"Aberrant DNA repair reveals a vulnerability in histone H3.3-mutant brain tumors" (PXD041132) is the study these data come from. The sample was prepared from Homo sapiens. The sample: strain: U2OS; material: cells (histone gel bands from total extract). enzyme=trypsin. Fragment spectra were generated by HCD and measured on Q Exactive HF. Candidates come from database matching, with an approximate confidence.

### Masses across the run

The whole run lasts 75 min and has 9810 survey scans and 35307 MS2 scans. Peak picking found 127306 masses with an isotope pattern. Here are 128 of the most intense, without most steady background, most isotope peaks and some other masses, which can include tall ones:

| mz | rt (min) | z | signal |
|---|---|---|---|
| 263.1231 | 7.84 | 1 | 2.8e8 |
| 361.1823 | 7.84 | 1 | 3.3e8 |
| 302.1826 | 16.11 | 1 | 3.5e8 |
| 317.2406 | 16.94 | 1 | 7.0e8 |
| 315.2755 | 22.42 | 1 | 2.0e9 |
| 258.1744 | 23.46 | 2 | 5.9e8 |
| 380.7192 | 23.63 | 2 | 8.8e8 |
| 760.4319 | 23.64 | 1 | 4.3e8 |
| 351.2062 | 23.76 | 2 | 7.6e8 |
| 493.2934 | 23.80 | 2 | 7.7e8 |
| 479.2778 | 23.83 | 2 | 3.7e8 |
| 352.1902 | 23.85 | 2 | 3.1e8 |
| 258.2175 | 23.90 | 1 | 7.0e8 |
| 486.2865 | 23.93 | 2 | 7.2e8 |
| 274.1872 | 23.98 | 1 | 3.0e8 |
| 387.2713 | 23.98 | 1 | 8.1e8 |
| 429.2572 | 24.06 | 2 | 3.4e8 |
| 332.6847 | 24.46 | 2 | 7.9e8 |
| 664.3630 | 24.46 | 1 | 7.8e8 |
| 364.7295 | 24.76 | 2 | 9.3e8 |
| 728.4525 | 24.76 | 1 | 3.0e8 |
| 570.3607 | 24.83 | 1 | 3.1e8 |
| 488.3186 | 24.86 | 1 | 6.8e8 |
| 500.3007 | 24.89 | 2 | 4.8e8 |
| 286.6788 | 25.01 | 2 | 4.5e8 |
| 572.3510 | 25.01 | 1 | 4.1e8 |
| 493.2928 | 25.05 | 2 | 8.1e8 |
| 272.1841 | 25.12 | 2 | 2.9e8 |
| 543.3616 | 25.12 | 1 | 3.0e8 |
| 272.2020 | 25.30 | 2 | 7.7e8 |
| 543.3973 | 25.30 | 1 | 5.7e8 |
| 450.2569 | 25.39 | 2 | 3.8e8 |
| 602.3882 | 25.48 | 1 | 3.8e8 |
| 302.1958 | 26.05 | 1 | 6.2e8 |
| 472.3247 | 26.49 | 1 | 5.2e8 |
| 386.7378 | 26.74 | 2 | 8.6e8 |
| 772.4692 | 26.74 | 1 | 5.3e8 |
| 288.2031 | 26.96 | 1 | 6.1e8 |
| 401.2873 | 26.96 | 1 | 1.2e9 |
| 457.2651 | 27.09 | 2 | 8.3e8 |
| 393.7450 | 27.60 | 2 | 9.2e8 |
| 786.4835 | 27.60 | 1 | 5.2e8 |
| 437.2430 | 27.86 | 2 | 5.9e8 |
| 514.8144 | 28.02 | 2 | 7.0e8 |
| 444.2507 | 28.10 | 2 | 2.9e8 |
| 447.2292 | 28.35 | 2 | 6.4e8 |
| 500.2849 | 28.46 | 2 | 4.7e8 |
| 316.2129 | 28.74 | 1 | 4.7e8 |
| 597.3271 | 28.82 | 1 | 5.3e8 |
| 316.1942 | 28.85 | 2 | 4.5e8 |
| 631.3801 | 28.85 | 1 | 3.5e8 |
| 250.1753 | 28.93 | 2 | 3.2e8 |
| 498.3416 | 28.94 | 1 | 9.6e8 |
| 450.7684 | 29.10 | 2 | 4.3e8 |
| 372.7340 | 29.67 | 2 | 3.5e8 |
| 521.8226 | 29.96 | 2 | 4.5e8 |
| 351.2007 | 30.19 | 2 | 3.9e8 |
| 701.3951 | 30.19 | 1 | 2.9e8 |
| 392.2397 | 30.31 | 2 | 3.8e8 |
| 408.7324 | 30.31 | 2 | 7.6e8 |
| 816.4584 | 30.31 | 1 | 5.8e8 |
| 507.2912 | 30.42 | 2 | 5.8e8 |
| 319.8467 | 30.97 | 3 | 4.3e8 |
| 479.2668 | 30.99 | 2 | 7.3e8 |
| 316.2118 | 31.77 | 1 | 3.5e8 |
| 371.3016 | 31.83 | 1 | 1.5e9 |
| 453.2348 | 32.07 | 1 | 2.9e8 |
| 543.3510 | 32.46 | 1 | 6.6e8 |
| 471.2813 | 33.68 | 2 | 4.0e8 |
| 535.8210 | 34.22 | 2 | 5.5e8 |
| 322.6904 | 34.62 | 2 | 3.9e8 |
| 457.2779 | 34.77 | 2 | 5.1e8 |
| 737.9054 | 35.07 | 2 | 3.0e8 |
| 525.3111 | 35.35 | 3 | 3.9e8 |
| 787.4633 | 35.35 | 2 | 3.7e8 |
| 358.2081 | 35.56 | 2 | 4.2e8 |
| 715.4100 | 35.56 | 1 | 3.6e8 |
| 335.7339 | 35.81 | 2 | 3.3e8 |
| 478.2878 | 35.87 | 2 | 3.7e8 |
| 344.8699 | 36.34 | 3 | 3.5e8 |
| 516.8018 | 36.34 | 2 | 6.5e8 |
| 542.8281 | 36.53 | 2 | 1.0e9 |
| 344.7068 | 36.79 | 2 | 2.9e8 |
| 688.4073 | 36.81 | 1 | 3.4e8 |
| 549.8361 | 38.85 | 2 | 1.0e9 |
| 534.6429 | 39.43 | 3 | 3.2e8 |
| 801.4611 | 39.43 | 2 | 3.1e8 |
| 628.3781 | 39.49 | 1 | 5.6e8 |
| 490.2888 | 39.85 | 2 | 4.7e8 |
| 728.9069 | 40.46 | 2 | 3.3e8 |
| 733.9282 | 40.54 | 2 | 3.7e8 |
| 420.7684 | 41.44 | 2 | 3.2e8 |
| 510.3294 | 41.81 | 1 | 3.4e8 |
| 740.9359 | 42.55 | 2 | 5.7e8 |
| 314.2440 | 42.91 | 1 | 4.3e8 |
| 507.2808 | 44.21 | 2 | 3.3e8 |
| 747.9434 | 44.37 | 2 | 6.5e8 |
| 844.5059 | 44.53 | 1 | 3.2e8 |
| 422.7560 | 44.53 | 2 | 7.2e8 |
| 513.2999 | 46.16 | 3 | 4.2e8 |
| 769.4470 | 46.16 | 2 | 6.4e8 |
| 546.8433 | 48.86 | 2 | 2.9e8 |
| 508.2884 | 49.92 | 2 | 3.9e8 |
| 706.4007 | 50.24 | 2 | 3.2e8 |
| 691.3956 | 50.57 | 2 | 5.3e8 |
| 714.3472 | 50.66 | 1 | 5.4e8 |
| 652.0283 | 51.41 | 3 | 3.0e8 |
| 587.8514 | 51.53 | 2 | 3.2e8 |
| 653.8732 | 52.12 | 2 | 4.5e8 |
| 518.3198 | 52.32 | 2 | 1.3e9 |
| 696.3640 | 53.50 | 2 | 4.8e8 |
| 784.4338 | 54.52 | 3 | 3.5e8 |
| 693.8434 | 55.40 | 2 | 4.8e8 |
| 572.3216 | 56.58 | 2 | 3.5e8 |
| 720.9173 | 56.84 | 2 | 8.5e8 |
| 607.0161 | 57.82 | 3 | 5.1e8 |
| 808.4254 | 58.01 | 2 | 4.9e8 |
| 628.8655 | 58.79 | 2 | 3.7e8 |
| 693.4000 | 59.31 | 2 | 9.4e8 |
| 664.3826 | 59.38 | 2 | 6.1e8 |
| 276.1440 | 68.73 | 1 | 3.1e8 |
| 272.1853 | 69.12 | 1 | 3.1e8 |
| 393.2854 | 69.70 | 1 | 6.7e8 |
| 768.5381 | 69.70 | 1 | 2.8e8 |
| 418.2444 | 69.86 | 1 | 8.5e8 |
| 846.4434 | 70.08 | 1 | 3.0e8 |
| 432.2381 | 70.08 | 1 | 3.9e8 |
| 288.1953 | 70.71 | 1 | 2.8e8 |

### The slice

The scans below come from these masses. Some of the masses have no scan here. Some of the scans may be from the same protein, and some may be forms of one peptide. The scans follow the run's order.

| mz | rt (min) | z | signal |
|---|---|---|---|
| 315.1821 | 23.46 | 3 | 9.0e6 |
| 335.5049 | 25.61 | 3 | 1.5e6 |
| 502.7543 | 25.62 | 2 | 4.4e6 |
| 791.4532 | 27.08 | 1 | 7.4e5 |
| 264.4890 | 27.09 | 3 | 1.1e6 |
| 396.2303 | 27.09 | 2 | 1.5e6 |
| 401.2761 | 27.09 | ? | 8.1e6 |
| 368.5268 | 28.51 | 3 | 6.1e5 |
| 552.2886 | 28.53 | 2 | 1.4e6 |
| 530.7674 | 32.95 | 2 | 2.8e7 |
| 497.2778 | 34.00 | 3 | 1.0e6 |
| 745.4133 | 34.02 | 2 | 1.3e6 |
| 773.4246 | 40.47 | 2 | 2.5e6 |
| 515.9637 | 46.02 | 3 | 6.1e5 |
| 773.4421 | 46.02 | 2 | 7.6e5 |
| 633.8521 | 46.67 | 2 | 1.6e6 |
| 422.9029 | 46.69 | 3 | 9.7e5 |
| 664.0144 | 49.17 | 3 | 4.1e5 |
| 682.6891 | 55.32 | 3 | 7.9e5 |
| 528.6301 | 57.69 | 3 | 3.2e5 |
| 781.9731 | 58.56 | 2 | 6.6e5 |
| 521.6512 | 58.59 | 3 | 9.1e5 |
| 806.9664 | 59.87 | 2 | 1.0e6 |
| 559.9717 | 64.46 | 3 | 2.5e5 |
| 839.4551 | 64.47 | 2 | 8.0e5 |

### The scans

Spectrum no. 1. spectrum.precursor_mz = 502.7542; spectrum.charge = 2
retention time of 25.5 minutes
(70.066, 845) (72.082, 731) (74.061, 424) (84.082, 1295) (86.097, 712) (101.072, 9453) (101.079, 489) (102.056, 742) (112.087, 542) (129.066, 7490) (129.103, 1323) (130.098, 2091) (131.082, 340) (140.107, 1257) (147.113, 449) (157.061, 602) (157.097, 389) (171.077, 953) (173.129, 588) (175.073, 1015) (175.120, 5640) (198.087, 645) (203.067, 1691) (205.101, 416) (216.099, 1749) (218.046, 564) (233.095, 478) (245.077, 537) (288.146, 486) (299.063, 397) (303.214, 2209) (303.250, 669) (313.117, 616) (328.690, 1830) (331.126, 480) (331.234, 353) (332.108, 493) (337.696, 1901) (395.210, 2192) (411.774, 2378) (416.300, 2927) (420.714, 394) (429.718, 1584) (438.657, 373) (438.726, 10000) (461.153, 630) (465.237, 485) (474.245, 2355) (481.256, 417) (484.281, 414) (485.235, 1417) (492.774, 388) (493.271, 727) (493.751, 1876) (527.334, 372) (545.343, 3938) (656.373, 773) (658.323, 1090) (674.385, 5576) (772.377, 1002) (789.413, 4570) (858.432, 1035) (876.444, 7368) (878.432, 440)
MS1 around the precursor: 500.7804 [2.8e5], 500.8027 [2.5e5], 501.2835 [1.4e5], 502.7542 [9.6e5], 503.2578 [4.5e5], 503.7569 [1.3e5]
Likeliest peptide: GASDEEIKR (99%)
From: DnaJ homolog subfamily B member 1 (DNAJB1, P25685)
Ions assigned: y7++ at 438.726, a2 at 101.072, b2 at 129.066, y7 at 876.444, y1 at 175.120, y5 at 674.385, y6 at 789.413, y4 at 545.343, y3 at 416.300, y8++ at 474.245, y2 at 303.214, y6++ at 395.210, y5++ at 337.696, prec-H2O++ at 493.751, y5-H2O++ at 328.690, b3 at 216.099, int(SD) at 203.067, y7-H2O++ at 429.718, imm(K-NH3) at 84.082, y7-H2O at 858.432, int(SD-CO) at 175.073, y5-H2O at 656.373, imm(E) at 102.056, imm(L/I) at 86.097, b3-H2O at 198.087, int(SDEE) at 461.153, b4-H2O at 313.117, imm(R-NH3) at 112.087, int(DE) at 245.077, int(SDE) at 332.108, y8-H2O++ at 465.237, b4 at 331.126, y4-H2O at 527.334

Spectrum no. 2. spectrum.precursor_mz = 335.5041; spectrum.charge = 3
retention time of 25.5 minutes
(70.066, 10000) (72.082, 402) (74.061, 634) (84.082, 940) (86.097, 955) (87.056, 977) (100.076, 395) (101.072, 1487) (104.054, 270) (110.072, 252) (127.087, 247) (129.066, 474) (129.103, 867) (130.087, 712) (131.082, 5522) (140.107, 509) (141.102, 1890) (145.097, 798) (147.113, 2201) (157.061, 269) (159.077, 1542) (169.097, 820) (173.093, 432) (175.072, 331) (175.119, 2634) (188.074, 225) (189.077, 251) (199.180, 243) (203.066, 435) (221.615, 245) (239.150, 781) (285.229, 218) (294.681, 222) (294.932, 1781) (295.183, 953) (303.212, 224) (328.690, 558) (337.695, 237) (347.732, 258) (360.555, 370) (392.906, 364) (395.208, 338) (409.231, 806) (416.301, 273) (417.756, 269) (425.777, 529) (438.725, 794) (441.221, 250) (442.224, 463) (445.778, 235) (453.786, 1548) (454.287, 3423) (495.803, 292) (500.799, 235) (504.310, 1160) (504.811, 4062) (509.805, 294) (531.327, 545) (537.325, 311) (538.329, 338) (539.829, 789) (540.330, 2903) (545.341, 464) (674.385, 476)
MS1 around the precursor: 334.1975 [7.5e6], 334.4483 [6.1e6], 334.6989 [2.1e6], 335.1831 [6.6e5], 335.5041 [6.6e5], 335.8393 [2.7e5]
Same neutral mass as scan 1, in a different charge state and at about the same time. Recurring here: scan 1's y1, y2, y3, y4, y5, y5++, y6++ and y7++.
Likeliest peptide: GASDEEIKR (90%)
From: DnaJ homolog subfamily B member 1 (DNAJB1, P25685)
Ions assigned: y1 at 175.119, a2 at 101.072, imm(L/I) at 86.097, imm(K-NH3) at 84.082, y7++ at 438.725, y5-H2O++ at 328.690, y5 at 674.385, b2 at 129.066, y4 at 545.341, y6++ at 395.208, y3 at 416.301, y5++ at 337.695, y2 at 303.212

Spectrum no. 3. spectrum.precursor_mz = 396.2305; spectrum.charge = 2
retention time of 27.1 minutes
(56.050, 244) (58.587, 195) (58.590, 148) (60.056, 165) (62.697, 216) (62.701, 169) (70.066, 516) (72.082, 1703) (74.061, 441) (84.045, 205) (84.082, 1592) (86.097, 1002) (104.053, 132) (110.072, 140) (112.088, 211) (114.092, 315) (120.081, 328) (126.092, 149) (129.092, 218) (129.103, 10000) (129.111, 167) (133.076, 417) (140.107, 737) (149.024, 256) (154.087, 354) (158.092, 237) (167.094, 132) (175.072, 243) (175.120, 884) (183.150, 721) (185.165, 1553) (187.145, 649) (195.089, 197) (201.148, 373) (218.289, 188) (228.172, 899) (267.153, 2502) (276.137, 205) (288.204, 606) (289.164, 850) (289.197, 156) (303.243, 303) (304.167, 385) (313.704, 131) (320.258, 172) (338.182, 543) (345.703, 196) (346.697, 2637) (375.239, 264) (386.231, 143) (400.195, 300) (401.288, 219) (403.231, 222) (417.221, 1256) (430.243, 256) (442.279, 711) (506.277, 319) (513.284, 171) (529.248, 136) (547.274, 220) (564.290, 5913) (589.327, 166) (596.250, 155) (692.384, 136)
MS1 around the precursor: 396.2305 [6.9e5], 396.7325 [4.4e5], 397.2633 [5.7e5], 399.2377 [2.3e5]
Likeliest peptide: VKFQGGR (98%)
From: U6 snRNA-associated Sm-like protein LSm7 (LSM7, Q9UK45)
Ions assigned: y5 at 564.290, y6++ at 346.697, imm(V) at 72.082, imm(K-NH3) at 84.082, y4 at 417.221, b2 at 228.172, y1 at 175.120, y3 at 289.164, y6-NH3++ at 338.182, imm(F) at 120.081, y4-NH3 at 400.195, b3 at 375.239, y1-NH3 at 158.092, imm(R-NH3) at 112.088, imm(Q-NH3) at 84.045, y6 at 692.384

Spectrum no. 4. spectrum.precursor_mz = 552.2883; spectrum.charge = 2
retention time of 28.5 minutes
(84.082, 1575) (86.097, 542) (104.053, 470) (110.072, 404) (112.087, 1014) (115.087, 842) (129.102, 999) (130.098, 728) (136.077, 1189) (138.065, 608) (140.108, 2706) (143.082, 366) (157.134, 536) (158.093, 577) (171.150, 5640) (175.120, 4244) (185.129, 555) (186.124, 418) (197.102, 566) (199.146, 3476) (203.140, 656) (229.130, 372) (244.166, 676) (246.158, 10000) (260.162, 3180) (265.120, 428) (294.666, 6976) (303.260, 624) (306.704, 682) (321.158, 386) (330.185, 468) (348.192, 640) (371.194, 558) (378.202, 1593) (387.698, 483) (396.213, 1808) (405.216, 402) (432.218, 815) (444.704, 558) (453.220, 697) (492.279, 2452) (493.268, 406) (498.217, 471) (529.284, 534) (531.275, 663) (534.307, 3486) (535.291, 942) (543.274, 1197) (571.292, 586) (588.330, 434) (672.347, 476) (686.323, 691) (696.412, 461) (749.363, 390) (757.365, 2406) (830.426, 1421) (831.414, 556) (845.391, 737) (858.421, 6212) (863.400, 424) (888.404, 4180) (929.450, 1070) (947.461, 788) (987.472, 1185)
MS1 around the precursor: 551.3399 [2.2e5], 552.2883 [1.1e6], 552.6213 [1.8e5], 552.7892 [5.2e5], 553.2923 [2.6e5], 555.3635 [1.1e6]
Likeliest peptide: VVMADRGEAR (90%)
From: RecQ-mediated genome instability protein 2 (RMI2, Q96E14)
Ions assigned: y2 at 246.158, y5++ at 294.666, b8 at 858.421, a2 at 171.150, y1 at 175.120, y8-NH3 at 888.404, b2 at 199.146, y7-NH3 at 757.365, a8 at 830.426, prec-H2O++ at 543.274, y9-NH3 at 987.472, b9 at 929.450, imm(R-NH3) at 112.087, y4 at 432.218, y8++ at 453.220, y6-NH3 at 686.323, y5-NH3 at 571.292, y1-NH3 at 158.093, y8-NH3++ at 444.704, y7++ at 387.698, b6 at 672.347, imm(M) at 104.053, b3 at 330.185, y5 at 588.330, y2-NH3 at 229.130

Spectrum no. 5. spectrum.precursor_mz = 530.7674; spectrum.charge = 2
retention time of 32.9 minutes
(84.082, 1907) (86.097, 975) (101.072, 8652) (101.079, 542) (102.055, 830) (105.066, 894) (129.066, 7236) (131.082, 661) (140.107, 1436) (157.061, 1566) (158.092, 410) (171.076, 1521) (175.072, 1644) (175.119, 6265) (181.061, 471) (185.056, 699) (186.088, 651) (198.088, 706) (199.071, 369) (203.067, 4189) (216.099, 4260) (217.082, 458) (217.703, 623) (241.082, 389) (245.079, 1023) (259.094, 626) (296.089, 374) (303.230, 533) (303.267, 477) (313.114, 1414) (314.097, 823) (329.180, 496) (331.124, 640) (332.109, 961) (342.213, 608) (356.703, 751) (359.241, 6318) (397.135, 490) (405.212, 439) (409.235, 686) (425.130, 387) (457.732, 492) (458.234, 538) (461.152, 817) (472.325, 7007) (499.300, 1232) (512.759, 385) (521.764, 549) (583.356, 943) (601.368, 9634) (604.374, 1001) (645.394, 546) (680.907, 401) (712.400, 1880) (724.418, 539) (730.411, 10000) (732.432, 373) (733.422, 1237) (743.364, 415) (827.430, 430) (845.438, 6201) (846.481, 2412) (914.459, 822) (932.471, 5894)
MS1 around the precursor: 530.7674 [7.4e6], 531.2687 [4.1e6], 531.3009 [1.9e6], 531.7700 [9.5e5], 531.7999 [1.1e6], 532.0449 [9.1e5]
Relative to scan 1, the neutral mass is about 56.03 Da heavier. The peaks in common include scan 1's b2, b3, b4 and y1. Shifted by that mass: that scan's y2 to 359.241, y3 to 472.325, y4 to 601.368, y5 to 730.411, y6 to 845.438.
Likeliest peptide: GASDEEIK[Propionyl]R (90%)
From: DnaJ homolog subfamily B member 1 (DNAJB1, P25685)
Ions assigned: y5 at 730.411, y4 at 601.368, a2 at 101.072, b2 at 129.066, y3 at 472.325, y2 at 359.241, y1 at 175.119, y6 at 845.438, y7 at 932.471, b3 at 216.099, int(SD) at 203.067, y5-H2O at 712.400, int(SD-CO) at 175.072, b4-H2O at 313.114, int(DE) at 245.079, imm(L/I) at 86.097, int(SDE) at 332.109, y4-H2O at 583.356, imm(E) at 102.055, int(SDE-H2O) at 314.097, y7-H2O at 914.459, int(SDEE) at 461.152, y5-H2O++ at 356.703, b3-H2O at 198.088, int(SD-H2O) at 185.056, b4 at 331.124, int(EE) at 259.094, y2-NH3 at 342.213, prec-H2O++ at 521.764, y7-H2O++ iso1 at 458.234, y7-H2O++ at 457.732, int(DE-CO) at 217.082, y6-H2O at 827.430, y1-NH3 at 158.092, int(EE-H2O) at 241.082

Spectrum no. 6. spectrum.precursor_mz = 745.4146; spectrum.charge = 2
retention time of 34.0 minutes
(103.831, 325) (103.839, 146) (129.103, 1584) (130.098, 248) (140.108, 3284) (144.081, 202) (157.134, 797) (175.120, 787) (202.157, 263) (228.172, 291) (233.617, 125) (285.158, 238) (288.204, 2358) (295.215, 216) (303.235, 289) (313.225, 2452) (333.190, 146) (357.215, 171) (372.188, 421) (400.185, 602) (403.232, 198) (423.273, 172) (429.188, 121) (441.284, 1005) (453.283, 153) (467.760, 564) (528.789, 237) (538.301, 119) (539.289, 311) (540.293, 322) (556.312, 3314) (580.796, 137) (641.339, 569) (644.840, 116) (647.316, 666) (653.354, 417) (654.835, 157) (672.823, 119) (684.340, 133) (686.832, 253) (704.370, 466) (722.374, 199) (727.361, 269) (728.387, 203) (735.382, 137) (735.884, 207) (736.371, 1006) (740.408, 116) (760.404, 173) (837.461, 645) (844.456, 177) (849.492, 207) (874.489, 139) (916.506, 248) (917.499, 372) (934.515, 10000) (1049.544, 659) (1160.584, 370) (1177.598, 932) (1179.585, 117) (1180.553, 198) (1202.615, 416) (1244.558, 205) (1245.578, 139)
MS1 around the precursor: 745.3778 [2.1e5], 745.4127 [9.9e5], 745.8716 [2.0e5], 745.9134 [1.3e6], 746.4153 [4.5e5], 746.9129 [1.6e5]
Likeliest peptide: KK[Propionyl]QDPPVTHDLR (85%) or none of these (15%)
From: DnaJ homolog subfamily B member 1 (DNAJB1, P25685)
Ions assigned: y8 at 934.515, b4 at 556.312, b2 at 313.225, y2 at 288.204, b3 at 441.284, y10 at 1177.598, y1 at 175.120, int(PPVTHD) at 647.316, y9 at 1049.544, y7 at 837.461, y5 at 641.339, y8++ at 467.760, b10 at 1202.615, y10-NH3 at 1160.584, y4 at 540.293, b4-NH3 at 539.289, y8-H2O at 916.506, b2-H2O at 295.215, b7 at 849.492, y3 at 403.232, b3-H2O at 423.273, y10-NH3++ at 580.796, b4-H2O at 538.301, y6 at 740.408

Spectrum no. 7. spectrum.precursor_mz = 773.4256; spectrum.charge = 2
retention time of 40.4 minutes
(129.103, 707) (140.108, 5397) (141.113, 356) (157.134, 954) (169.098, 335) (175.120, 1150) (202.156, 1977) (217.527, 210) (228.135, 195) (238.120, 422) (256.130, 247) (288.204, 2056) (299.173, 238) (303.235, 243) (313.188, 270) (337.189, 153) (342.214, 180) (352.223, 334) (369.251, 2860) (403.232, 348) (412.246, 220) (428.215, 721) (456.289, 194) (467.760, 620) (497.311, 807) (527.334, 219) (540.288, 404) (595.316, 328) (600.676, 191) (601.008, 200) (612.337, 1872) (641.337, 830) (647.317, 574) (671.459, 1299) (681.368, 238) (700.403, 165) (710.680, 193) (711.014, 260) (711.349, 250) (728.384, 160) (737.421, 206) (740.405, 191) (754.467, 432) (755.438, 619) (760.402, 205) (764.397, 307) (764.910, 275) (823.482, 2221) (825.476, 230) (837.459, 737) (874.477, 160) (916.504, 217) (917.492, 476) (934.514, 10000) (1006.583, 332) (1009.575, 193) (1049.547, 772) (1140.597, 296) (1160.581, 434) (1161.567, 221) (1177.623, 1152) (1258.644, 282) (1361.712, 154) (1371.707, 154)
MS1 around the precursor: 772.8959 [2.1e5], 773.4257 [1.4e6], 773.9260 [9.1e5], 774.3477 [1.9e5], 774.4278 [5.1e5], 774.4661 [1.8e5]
Against scan 6, this peptide measures about 56.02 Da heavier. Recurring here: that scan's y3, y4, y5, y6, y7, y8, y8++ and y9. Shifted by that mass: scan 6's b2 to 369.251, b3 to 497.311, b4 to 612.337, b10 to 1258.644.
Likeliest peptide: K[Propionyl]K[Propionyl]QDPPVTHDLR (80%) or [Propionyl]-KK[Propionyl]QDPPVTHDLR (5%)
Too few site-determining ions to place the modification firmly.
From: DnaJ homolog subfamily B member 1 (DNAJB1, P25685)
Ions assigned under the best match: y8 at 934.514, b2 at 369.251, y2 at 288.204, b4 at 612.337, y1 at 175.120, a1 at 157.134, y5 at 641.337, b3 at 497.311, y9 at 1049.547, y7 at 837.459, int(K[Propionyl]QD) at 428.215, y8++ at 467.760, int(PPVTHD) at 647.317, y8-NH3 at 917.492, y10-NH3 at 1160.581, y4 at 540.288, y3 at 403.232, b2-NH3 at 352.223, b4-NH3 at 595.316, b10 at 1258.644, prec-NH3++ at 764.910, int(K[Propionyl]Q) at 313.188, y11++ at 681.368, y8-H2O at 916.504, y6 at 740.405, y11 at 1361.712

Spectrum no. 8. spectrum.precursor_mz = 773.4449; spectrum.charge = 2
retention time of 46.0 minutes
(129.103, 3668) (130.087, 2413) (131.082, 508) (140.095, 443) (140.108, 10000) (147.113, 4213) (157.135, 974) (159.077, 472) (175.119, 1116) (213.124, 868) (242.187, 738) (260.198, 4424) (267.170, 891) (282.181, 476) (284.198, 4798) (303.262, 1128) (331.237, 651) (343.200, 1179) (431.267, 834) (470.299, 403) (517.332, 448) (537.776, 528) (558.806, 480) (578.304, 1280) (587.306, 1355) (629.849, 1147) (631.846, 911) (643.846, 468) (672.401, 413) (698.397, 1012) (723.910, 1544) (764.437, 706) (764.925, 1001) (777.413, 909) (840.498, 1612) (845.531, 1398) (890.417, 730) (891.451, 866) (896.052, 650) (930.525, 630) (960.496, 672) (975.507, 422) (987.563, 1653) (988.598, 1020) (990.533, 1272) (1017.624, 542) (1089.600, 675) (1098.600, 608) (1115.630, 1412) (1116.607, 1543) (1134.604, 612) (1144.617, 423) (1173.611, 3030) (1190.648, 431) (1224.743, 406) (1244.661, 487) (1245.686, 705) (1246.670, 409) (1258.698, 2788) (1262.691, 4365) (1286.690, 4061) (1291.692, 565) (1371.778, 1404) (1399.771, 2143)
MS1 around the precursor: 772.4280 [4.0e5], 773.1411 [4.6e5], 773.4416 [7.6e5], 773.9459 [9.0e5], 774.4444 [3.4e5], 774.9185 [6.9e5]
Likeliest peptide: VK[Propionyl]FQGGREASGILK (90%)
From: U6 snRNA-associated Sm-like protein LSm7 (LSM7, Q9UK45)
Ions assigned: b2 at 284.198, y2 at 260.198, y12 at 1262.691, y1 at 147.113, b12 at 1286.690, y1-H2O at 129.103, b11 at 1173.611, a12 at 1258.698, y1-NH3 at 130.087, b13 at 1399.771, y10 at 987.563, y13++ at 723.910, y11 at 1115.630, a13 at 1371.778, b11++ at 587.306, b11-H2O++ at 578.304, prec-NH3++ at 764.925, y12++ at 631.846, b2-NH3 at 267.170, b3 at 431.267, y2-H2O at 242.187, prec-H2O++ at 764.437, y11-NH3 at 1098.600, int(AS-CO) at 131.082, int(AS) at 159.077, b12++ at 643.846, y5 at 517.332

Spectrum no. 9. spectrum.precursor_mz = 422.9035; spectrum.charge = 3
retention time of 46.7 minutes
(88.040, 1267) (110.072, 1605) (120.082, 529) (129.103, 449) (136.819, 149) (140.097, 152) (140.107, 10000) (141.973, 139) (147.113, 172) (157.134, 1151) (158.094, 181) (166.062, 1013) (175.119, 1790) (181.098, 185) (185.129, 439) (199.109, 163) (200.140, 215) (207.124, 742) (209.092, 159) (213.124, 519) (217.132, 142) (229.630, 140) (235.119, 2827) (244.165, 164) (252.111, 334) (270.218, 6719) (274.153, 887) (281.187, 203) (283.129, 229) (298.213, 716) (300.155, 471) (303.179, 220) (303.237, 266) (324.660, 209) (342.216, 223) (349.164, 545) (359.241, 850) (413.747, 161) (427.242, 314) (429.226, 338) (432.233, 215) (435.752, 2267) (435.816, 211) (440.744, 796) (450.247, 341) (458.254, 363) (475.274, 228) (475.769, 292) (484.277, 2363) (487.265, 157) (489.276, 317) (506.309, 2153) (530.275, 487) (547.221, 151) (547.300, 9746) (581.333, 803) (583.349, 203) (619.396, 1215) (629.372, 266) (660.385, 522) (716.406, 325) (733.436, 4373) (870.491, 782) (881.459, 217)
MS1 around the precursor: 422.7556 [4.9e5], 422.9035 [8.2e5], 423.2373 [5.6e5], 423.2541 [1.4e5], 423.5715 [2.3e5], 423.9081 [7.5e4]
Likeliest peptide: DK[Propionyl]PHNIFK[Propionyl]R (90%)
From: DnaJ homolog subfamily B member 1 (DNAJB1, P25685)
Ions assigned: y5 at 733.436, y7++ at 484.277, y6++ at 435.752, y3 at 506.309, y1 at 175.119, imm(H) at 110.072, a1 at 88.040, y4 at 619.396, y2 at 359.241, y6 at 870.491, int(PHN) at 349.164, imm(F) at 120.082, b2 at 300.155, y5-NH3 at 716.406, y6-NH3++ at 427.242, y7-NH3++ at 475.769, b2-NH3 at 283.129, y2-NH3 at 342.216, b5++ at 324.660, y1-NH3 at 158.094, b3++ at 199.109

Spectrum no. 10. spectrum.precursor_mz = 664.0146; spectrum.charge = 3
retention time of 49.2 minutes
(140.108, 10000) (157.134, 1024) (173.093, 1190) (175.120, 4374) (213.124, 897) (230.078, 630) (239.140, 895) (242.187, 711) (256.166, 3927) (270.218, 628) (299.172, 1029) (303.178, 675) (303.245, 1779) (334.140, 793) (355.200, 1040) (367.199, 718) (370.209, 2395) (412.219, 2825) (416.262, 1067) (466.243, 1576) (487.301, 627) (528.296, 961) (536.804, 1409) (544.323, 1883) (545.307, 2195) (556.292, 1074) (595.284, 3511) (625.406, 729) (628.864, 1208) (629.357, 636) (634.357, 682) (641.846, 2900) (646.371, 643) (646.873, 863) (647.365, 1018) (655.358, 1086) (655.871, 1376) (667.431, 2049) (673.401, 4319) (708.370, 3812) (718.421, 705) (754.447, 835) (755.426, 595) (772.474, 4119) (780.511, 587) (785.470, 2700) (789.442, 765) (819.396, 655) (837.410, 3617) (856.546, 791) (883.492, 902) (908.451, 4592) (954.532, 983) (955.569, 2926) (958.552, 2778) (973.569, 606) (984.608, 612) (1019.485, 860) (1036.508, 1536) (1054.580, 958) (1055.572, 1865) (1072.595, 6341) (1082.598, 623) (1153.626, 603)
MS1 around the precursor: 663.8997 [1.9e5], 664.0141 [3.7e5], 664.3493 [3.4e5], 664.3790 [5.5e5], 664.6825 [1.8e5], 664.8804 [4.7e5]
Likeliest peptide: LKQAK[Propionyl]EEAQAEIEQYR (90%)
From: V-type proton ATPase subunit G 1 (ATP6V1G1, O75348)
Ions assigned: y7 at 908.451, y1 at 175.120, y5 at 708.370, y6 at 837.410, y4 at 595.284, y3 at 466.243, y8 at 1036.508, b8 at 954.532, b7 at 883.492, y8-NH3 at 1019.485, b6 at 754.447, b5 at 625.406, b2 at 242.187, y6-H2O at 819.396, b9 at 1082.598, b10 at 1153.626

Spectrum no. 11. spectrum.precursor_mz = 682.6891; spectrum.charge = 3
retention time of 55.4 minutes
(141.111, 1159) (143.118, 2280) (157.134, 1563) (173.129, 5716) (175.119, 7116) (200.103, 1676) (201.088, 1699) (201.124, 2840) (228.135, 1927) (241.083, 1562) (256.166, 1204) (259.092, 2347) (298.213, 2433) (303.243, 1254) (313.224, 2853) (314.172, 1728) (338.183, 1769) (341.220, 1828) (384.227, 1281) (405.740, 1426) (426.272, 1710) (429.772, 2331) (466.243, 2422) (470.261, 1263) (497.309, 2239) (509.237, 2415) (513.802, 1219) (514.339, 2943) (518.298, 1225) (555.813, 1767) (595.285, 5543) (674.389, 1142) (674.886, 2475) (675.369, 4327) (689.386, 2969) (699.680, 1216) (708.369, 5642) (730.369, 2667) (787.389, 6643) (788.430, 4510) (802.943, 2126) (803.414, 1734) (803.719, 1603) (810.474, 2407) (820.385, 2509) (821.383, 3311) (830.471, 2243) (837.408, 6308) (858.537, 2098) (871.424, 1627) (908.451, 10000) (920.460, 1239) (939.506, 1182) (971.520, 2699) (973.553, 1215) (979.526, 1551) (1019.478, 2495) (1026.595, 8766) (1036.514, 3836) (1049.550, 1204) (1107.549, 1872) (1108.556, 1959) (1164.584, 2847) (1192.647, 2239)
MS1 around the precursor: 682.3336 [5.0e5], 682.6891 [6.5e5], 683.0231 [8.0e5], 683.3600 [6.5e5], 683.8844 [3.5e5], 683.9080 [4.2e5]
Against scan 10, the neutral mass is about 56.02 Da heavier. Recurring here: scan 10's y1, y3, y4, y5, y6, y7 and y8. Shifted by that mass: that scan's b2 to 298.213, b6 to 810.474.
Likeliest peptide: LK[Propionyl]QAK[Propionyl]EEAQAEIEQYR (90%)
From: V-type proton ATPase subunit G 1 (ATP6V1G1, O75348)
Ions assigned: y7 at 908.451, y1 at 175.119, y6 at 837.408, y5 at 708.369, y4 at 595.285, y8 at 1036.514, y6-NH3 at 820.385, y8-NH3 at 1019.478, b2 at 298.213, y3 at 466.243, b6 at 810.474, b4 at 497.309, y9 iso1 at 1108.556, y9 at 1107.549, b5++ at 341.220, y2 at 338.183, int(AEI) at 314.172, b3 at 426.272, b6++ at 405.740, int(K[Propionyl]QA) at 384.227, b7++ at 470.261

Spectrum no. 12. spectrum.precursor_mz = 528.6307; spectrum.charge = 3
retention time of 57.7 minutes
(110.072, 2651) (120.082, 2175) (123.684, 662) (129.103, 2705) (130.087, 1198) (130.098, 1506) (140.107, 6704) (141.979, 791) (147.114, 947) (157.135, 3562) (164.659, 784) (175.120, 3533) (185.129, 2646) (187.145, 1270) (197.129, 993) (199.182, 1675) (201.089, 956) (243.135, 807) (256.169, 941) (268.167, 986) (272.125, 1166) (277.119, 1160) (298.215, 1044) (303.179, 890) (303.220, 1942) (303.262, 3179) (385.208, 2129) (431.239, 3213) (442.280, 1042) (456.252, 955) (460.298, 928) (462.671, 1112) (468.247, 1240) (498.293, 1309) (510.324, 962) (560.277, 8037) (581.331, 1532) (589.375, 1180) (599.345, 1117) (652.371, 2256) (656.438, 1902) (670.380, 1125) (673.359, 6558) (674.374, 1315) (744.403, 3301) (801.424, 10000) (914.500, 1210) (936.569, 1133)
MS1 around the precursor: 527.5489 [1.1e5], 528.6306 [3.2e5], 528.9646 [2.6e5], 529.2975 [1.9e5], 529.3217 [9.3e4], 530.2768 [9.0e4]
Likeliest peptide: LAAELATLGALEQQR (98%)
From: Protein FAM98C (FAM98C, Q17RN3)
Ions assigned: y7 at 801.424, y4 at 560.277, y5 at 673.359, a2 at 157.135, y1 at 175.120, y6 at 744.403, y3 at 431.239, b2 at 185.129, b7-H2O at 652.371, b4 at 385.208, b5 at 498.293, y8 at 914.500, int(AAE) at 272.125, b7 at 670.380, int(AE) at 201.089, b3 at 256.169, y2 at 303.179, int(EL) at 243.135

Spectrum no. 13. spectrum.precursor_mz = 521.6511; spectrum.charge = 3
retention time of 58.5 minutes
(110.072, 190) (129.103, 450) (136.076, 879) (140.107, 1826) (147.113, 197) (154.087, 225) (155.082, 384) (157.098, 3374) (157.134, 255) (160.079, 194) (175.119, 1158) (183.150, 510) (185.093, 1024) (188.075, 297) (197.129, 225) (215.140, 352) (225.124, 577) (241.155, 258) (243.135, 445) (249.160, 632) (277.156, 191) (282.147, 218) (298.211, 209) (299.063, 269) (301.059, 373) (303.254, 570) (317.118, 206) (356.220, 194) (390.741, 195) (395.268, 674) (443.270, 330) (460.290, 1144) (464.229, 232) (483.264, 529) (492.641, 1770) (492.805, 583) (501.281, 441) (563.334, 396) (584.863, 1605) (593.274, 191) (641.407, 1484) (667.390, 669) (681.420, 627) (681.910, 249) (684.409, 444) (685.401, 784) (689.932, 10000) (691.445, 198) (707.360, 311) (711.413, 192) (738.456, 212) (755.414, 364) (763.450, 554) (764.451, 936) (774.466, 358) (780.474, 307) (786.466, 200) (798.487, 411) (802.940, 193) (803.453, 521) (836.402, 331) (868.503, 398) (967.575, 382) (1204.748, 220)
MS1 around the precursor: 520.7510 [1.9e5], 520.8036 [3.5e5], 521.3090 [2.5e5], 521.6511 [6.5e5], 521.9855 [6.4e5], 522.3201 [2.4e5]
Likeliest peptide: SPPLK[Propionyl]VLAEQLRR (90%)
From: RecQ-mediated genome instability protein 2 (RMI2, Q96E14)
Ions assigned: y11++ at 689.932, a2 at 157.098, y12+++ at 492.641, y9++ at 584.863, y10++ at 641.407, y1 at 175.119, y11+++ at 460.290, b2 at 185.093, int(PLK[Propionyl]) at 395.268, y11-NH3++ at 681.420, y8++ at 492.805, y7-NH3 at 868.503, y8-NH3 at 967.575, y6-NH3 at 755.414, y7++ at 443.270, b3 at 282.147, y12++ at 738.456

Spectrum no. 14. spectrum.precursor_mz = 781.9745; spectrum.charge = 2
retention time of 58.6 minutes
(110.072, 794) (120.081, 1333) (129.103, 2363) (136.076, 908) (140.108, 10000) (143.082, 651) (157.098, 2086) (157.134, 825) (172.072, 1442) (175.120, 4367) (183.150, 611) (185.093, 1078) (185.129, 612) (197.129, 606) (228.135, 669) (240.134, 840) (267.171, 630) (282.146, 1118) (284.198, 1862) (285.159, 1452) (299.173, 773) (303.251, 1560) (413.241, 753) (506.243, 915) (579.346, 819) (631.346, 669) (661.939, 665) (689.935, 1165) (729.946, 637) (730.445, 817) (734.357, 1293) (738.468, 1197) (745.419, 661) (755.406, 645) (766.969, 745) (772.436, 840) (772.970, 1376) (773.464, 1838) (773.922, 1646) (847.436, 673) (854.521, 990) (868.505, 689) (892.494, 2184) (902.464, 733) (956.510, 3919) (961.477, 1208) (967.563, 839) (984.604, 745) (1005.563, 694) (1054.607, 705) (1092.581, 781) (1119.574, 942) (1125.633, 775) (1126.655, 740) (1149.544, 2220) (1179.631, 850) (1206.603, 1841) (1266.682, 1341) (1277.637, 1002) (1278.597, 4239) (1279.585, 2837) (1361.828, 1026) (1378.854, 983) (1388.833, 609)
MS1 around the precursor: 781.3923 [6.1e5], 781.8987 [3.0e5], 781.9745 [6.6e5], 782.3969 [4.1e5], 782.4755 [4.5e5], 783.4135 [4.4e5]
Same neutral mass as scan 13, at another charge and at about the same time. The peaks in common include scan 13's b2, b3, y1, y11++ and y12++.
Likeliest peptide: SPPLK[Propionyl]VLAEQLRR (90%)
From: RecQ-mediated genome instability protein 2 (RMI2, Q96E14)
Ions assigned: y1 at 175.120, a2 at 157.098, int(VLA) at 284.198, prec-NH3++ at 773.464, prec-H2O++ at 772.970, y12++ at 738.468, y11++ at 689.935, b3 at 282.146, b2 at 185.093, y11-NH3 at 1361.828, y11 at 1378.854, y6 at 772.436, y8-NH3 at 967.563, b5 at 579.346, y12-NH3++ iso1 at 730.445, int(VLAE) at 413.241, y8 at 984.604, y7-NH3 at 868.505, y6-NH3 at 755.406, y12-NH3++ at 729.946, b12 at 1388.833

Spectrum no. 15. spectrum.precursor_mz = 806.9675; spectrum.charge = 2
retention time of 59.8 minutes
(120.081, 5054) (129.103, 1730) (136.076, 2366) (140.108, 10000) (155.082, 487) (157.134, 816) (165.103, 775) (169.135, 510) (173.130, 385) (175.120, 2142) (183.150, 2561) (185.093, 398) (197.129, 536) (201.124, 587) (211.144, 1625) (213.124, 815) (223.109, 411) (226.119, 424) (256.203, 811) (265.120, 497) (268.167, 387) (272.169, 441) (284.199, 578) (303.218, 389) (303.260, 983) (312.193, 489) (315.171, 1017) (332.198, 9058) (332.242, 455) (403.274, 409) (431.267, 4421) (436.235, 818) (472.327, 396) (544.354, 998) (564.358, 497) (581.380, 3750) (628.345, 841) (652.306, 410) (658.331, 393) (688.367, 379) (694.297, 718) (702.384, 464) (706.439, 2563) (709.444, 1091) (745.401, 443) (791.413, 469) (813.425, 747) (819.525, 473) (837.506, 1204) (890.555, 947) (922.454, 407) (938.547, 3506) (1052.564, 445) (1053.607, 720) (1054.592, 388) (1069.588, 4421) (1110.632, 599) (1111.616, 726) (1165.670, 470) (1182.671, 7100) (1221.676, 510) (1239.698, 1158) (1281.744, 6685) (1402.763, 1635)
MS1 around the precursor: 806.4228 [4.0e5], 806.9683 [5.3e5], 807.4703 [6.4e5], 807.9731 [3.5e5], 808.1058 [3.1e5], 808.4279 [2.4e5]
Likeliest peptide: FK[Propionyl]VLMTQQPRPVL (90%)
From: H/ACA ribonucleoprotein complex subunit 3 (NOP10, Q9NPE3)
Ions assigned: b2 at 332.198, y10 at 1182.671, y11 at 1281.744, imm(F) at 120.081, b3 at 431.267, y9 at 1069.588, y5 at 581.380, y8 at 938.547, y7 at 837.506, y6 at 709.444, b2-NH3 at 315.171, b4 at 544.354, int(K[Propionyl]V-CO) at 256.203, b9-H2O at 1111.616, int(K[Propionyl]V) at 284.199, int(PV) at 197.129, int(PV-CO) at 169.135, y5-NH3 at 564.358, y9-NH3 at 1052.564, int(QP) at 226.119, a3 at 403.274

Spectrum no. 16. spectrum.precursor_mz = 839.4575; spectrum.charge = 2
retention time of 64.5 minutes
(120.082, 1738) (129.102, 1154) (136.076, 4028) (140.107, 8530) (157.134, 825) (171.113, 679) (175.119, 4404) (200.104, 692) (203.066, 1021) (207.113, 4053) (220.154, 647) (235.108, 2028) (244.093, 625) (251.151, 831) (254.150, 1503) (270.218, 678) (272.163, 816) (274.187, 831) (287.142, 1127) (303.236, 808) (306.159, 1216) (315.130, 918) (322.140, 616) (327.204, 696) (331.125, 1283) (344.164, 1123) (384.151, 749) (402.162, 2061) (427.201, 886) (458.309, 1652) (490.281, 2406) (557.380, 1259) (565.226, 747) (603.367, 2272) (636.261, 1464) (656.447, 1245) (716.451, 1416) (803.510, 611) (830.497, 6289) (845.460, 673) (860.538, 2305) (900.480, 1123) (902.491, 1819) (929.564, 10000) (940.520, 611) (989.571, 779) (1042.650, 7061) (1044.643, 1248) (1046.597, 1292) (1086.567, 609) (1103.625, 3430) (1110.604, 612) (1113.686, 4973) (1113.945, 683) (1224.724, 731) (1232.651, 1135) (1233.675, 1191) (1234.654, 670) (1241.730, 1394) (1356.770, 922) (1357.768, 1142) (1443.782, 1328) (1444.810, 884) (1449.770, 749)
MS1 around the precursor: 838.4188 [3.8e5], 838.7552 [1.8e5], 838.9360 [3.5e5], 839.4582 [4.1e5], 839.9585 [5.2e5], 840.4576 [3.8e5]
Likeliest peptide: AYSDQAIVNLLK[Propionyl]MR (90%)
From: Stalled ribosome sensor GCN1 (GCN1, Q92616)
Ions assigned: y7 at 929.564, y8 at 1042.650, y6 at 830.497, y9 at 1113.686, y1 at 175.119, a2 at 207.113, imm(Y) at 136.076, y3 at 490.281, y4 at 603.367, int(SDQA) at 402.162, b2 at 235.108, b6 at 636.261, y5 at 716.451, y10 at 1241.730, y12 at 1443.782, int(SDQ) at 331.125, y2 at 306.159, y11 iso1 at 1357.768, int(SD) at 203.066, y11 at 1356.770, int(DQA) at 315.130, b5 at 565.226, y10-NH3 at 1224.724, int(IVN) at 327.204, int(QA) at 200.104, int(DQ) at 244.093, b3 at 322.140

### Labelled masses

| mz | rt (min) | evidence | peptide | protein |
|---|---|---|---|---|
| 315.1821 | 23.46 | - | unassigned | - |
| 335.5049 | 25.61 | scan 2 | GASDEEIKR | DNAJB1 |
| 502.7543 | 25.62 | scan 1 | GASDEEIKR | DNAJB1 |
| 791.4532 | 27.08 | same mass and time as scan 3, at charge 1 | VKFQGGR | LSM7 |
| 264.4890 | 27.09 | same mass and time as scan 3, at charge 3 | VKFQGGR | LSM7 |
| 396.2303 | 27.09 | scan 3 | VKFQGGR | LSM7 |
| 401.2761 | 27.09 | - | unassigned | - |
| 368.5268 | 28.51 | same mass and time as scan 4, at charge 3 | VVMADRGEAR | RMI2 |
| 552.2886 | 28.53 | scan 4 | VVMADRGEAR | RMI2 |
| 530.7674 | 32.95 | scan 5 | GASDEEIK[Propionyl]R | DNAJB1 |
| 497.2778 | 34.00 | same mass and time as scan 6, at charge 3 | KK[Propionyl]QDPPVTHDLR | DNAJB1 |
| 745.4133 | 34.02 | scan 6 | KK[Propionyl]QDPPVTHDLR | DNAJB1 |
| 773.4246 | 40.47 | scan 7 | K[Propionyl]K[Propionyl]QDPPVTHDLR (site uncertain) | DNAJB1 |
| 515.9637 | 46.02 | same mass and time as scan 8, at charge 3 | VK[Propionyl]FQGGREASGILK | LSM7 |
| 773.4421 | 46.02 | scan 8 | VK[Propionyl]FQGGREASGILK | LSM7 |
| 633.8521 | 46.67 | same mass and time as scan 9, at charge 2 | DK[Propionyl]PHNIFK[Propionyl]R | DNAJB1 |
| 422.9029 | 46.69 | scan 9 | DK[Propionyl]PHNIFK[Propionyl]R | DNAJB1 |
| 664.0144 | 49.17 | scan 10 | LKQAK[Propionyl]EEAQAEIEQYR | ATP6V1G1 |
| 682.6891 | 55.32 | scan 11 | LK[Propionyl]QAK[Propionyl]EEAQAEIEQYR | ATP6V1G1 |
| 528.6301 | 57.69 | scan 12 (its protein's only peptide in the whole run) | LAAELATLGALEQQR | FAM98C (rests on one peptide) |
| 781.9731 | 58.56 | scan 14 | SPPLK[Propionyl]VLAEQLRR | RMI2 |
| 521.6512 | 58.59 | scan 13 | SPPLK[Propionyl]VLAEQLRR | RMI2 |
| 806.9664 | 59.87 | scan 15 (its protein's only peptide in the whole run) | FK[Propionyl]VLMTQQPRPVL | NOP10 (rests on one peptide) |
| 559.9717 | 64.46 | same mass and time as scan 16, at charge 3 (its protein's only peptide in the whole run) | AYSDQAIVNLLK[Propionyl]MR | GCN1 (rests on one peptide) |
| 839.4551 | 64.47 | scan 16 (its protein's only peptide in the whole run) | AYSDQAIVNLLK[Propionyl]MR | GCN1 (rests on one peptide) |

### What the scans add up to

- Scans 1, 2, 5, 6, 7 and 9: 3 peptides of DnaJ homolog subfamily B member 1 (DNAJB1, P25685). These scans cover residues 14-22, 158-169 and 241-249 of its 340 residues.
- Scans 3 and 8: 2 peptides of U6 snRNA-associated Sm-like protein LSm7 (LSM7, Q9UK45). These scans cover residues 25-38 of its 103 residues.
- Scans 4, 13 and 14: 2 peptides of RecQ-mediated genome instability protein 2 (RMI2, Q96E14). These scans cover residues 20-32 and 64-73 of its 147 residues.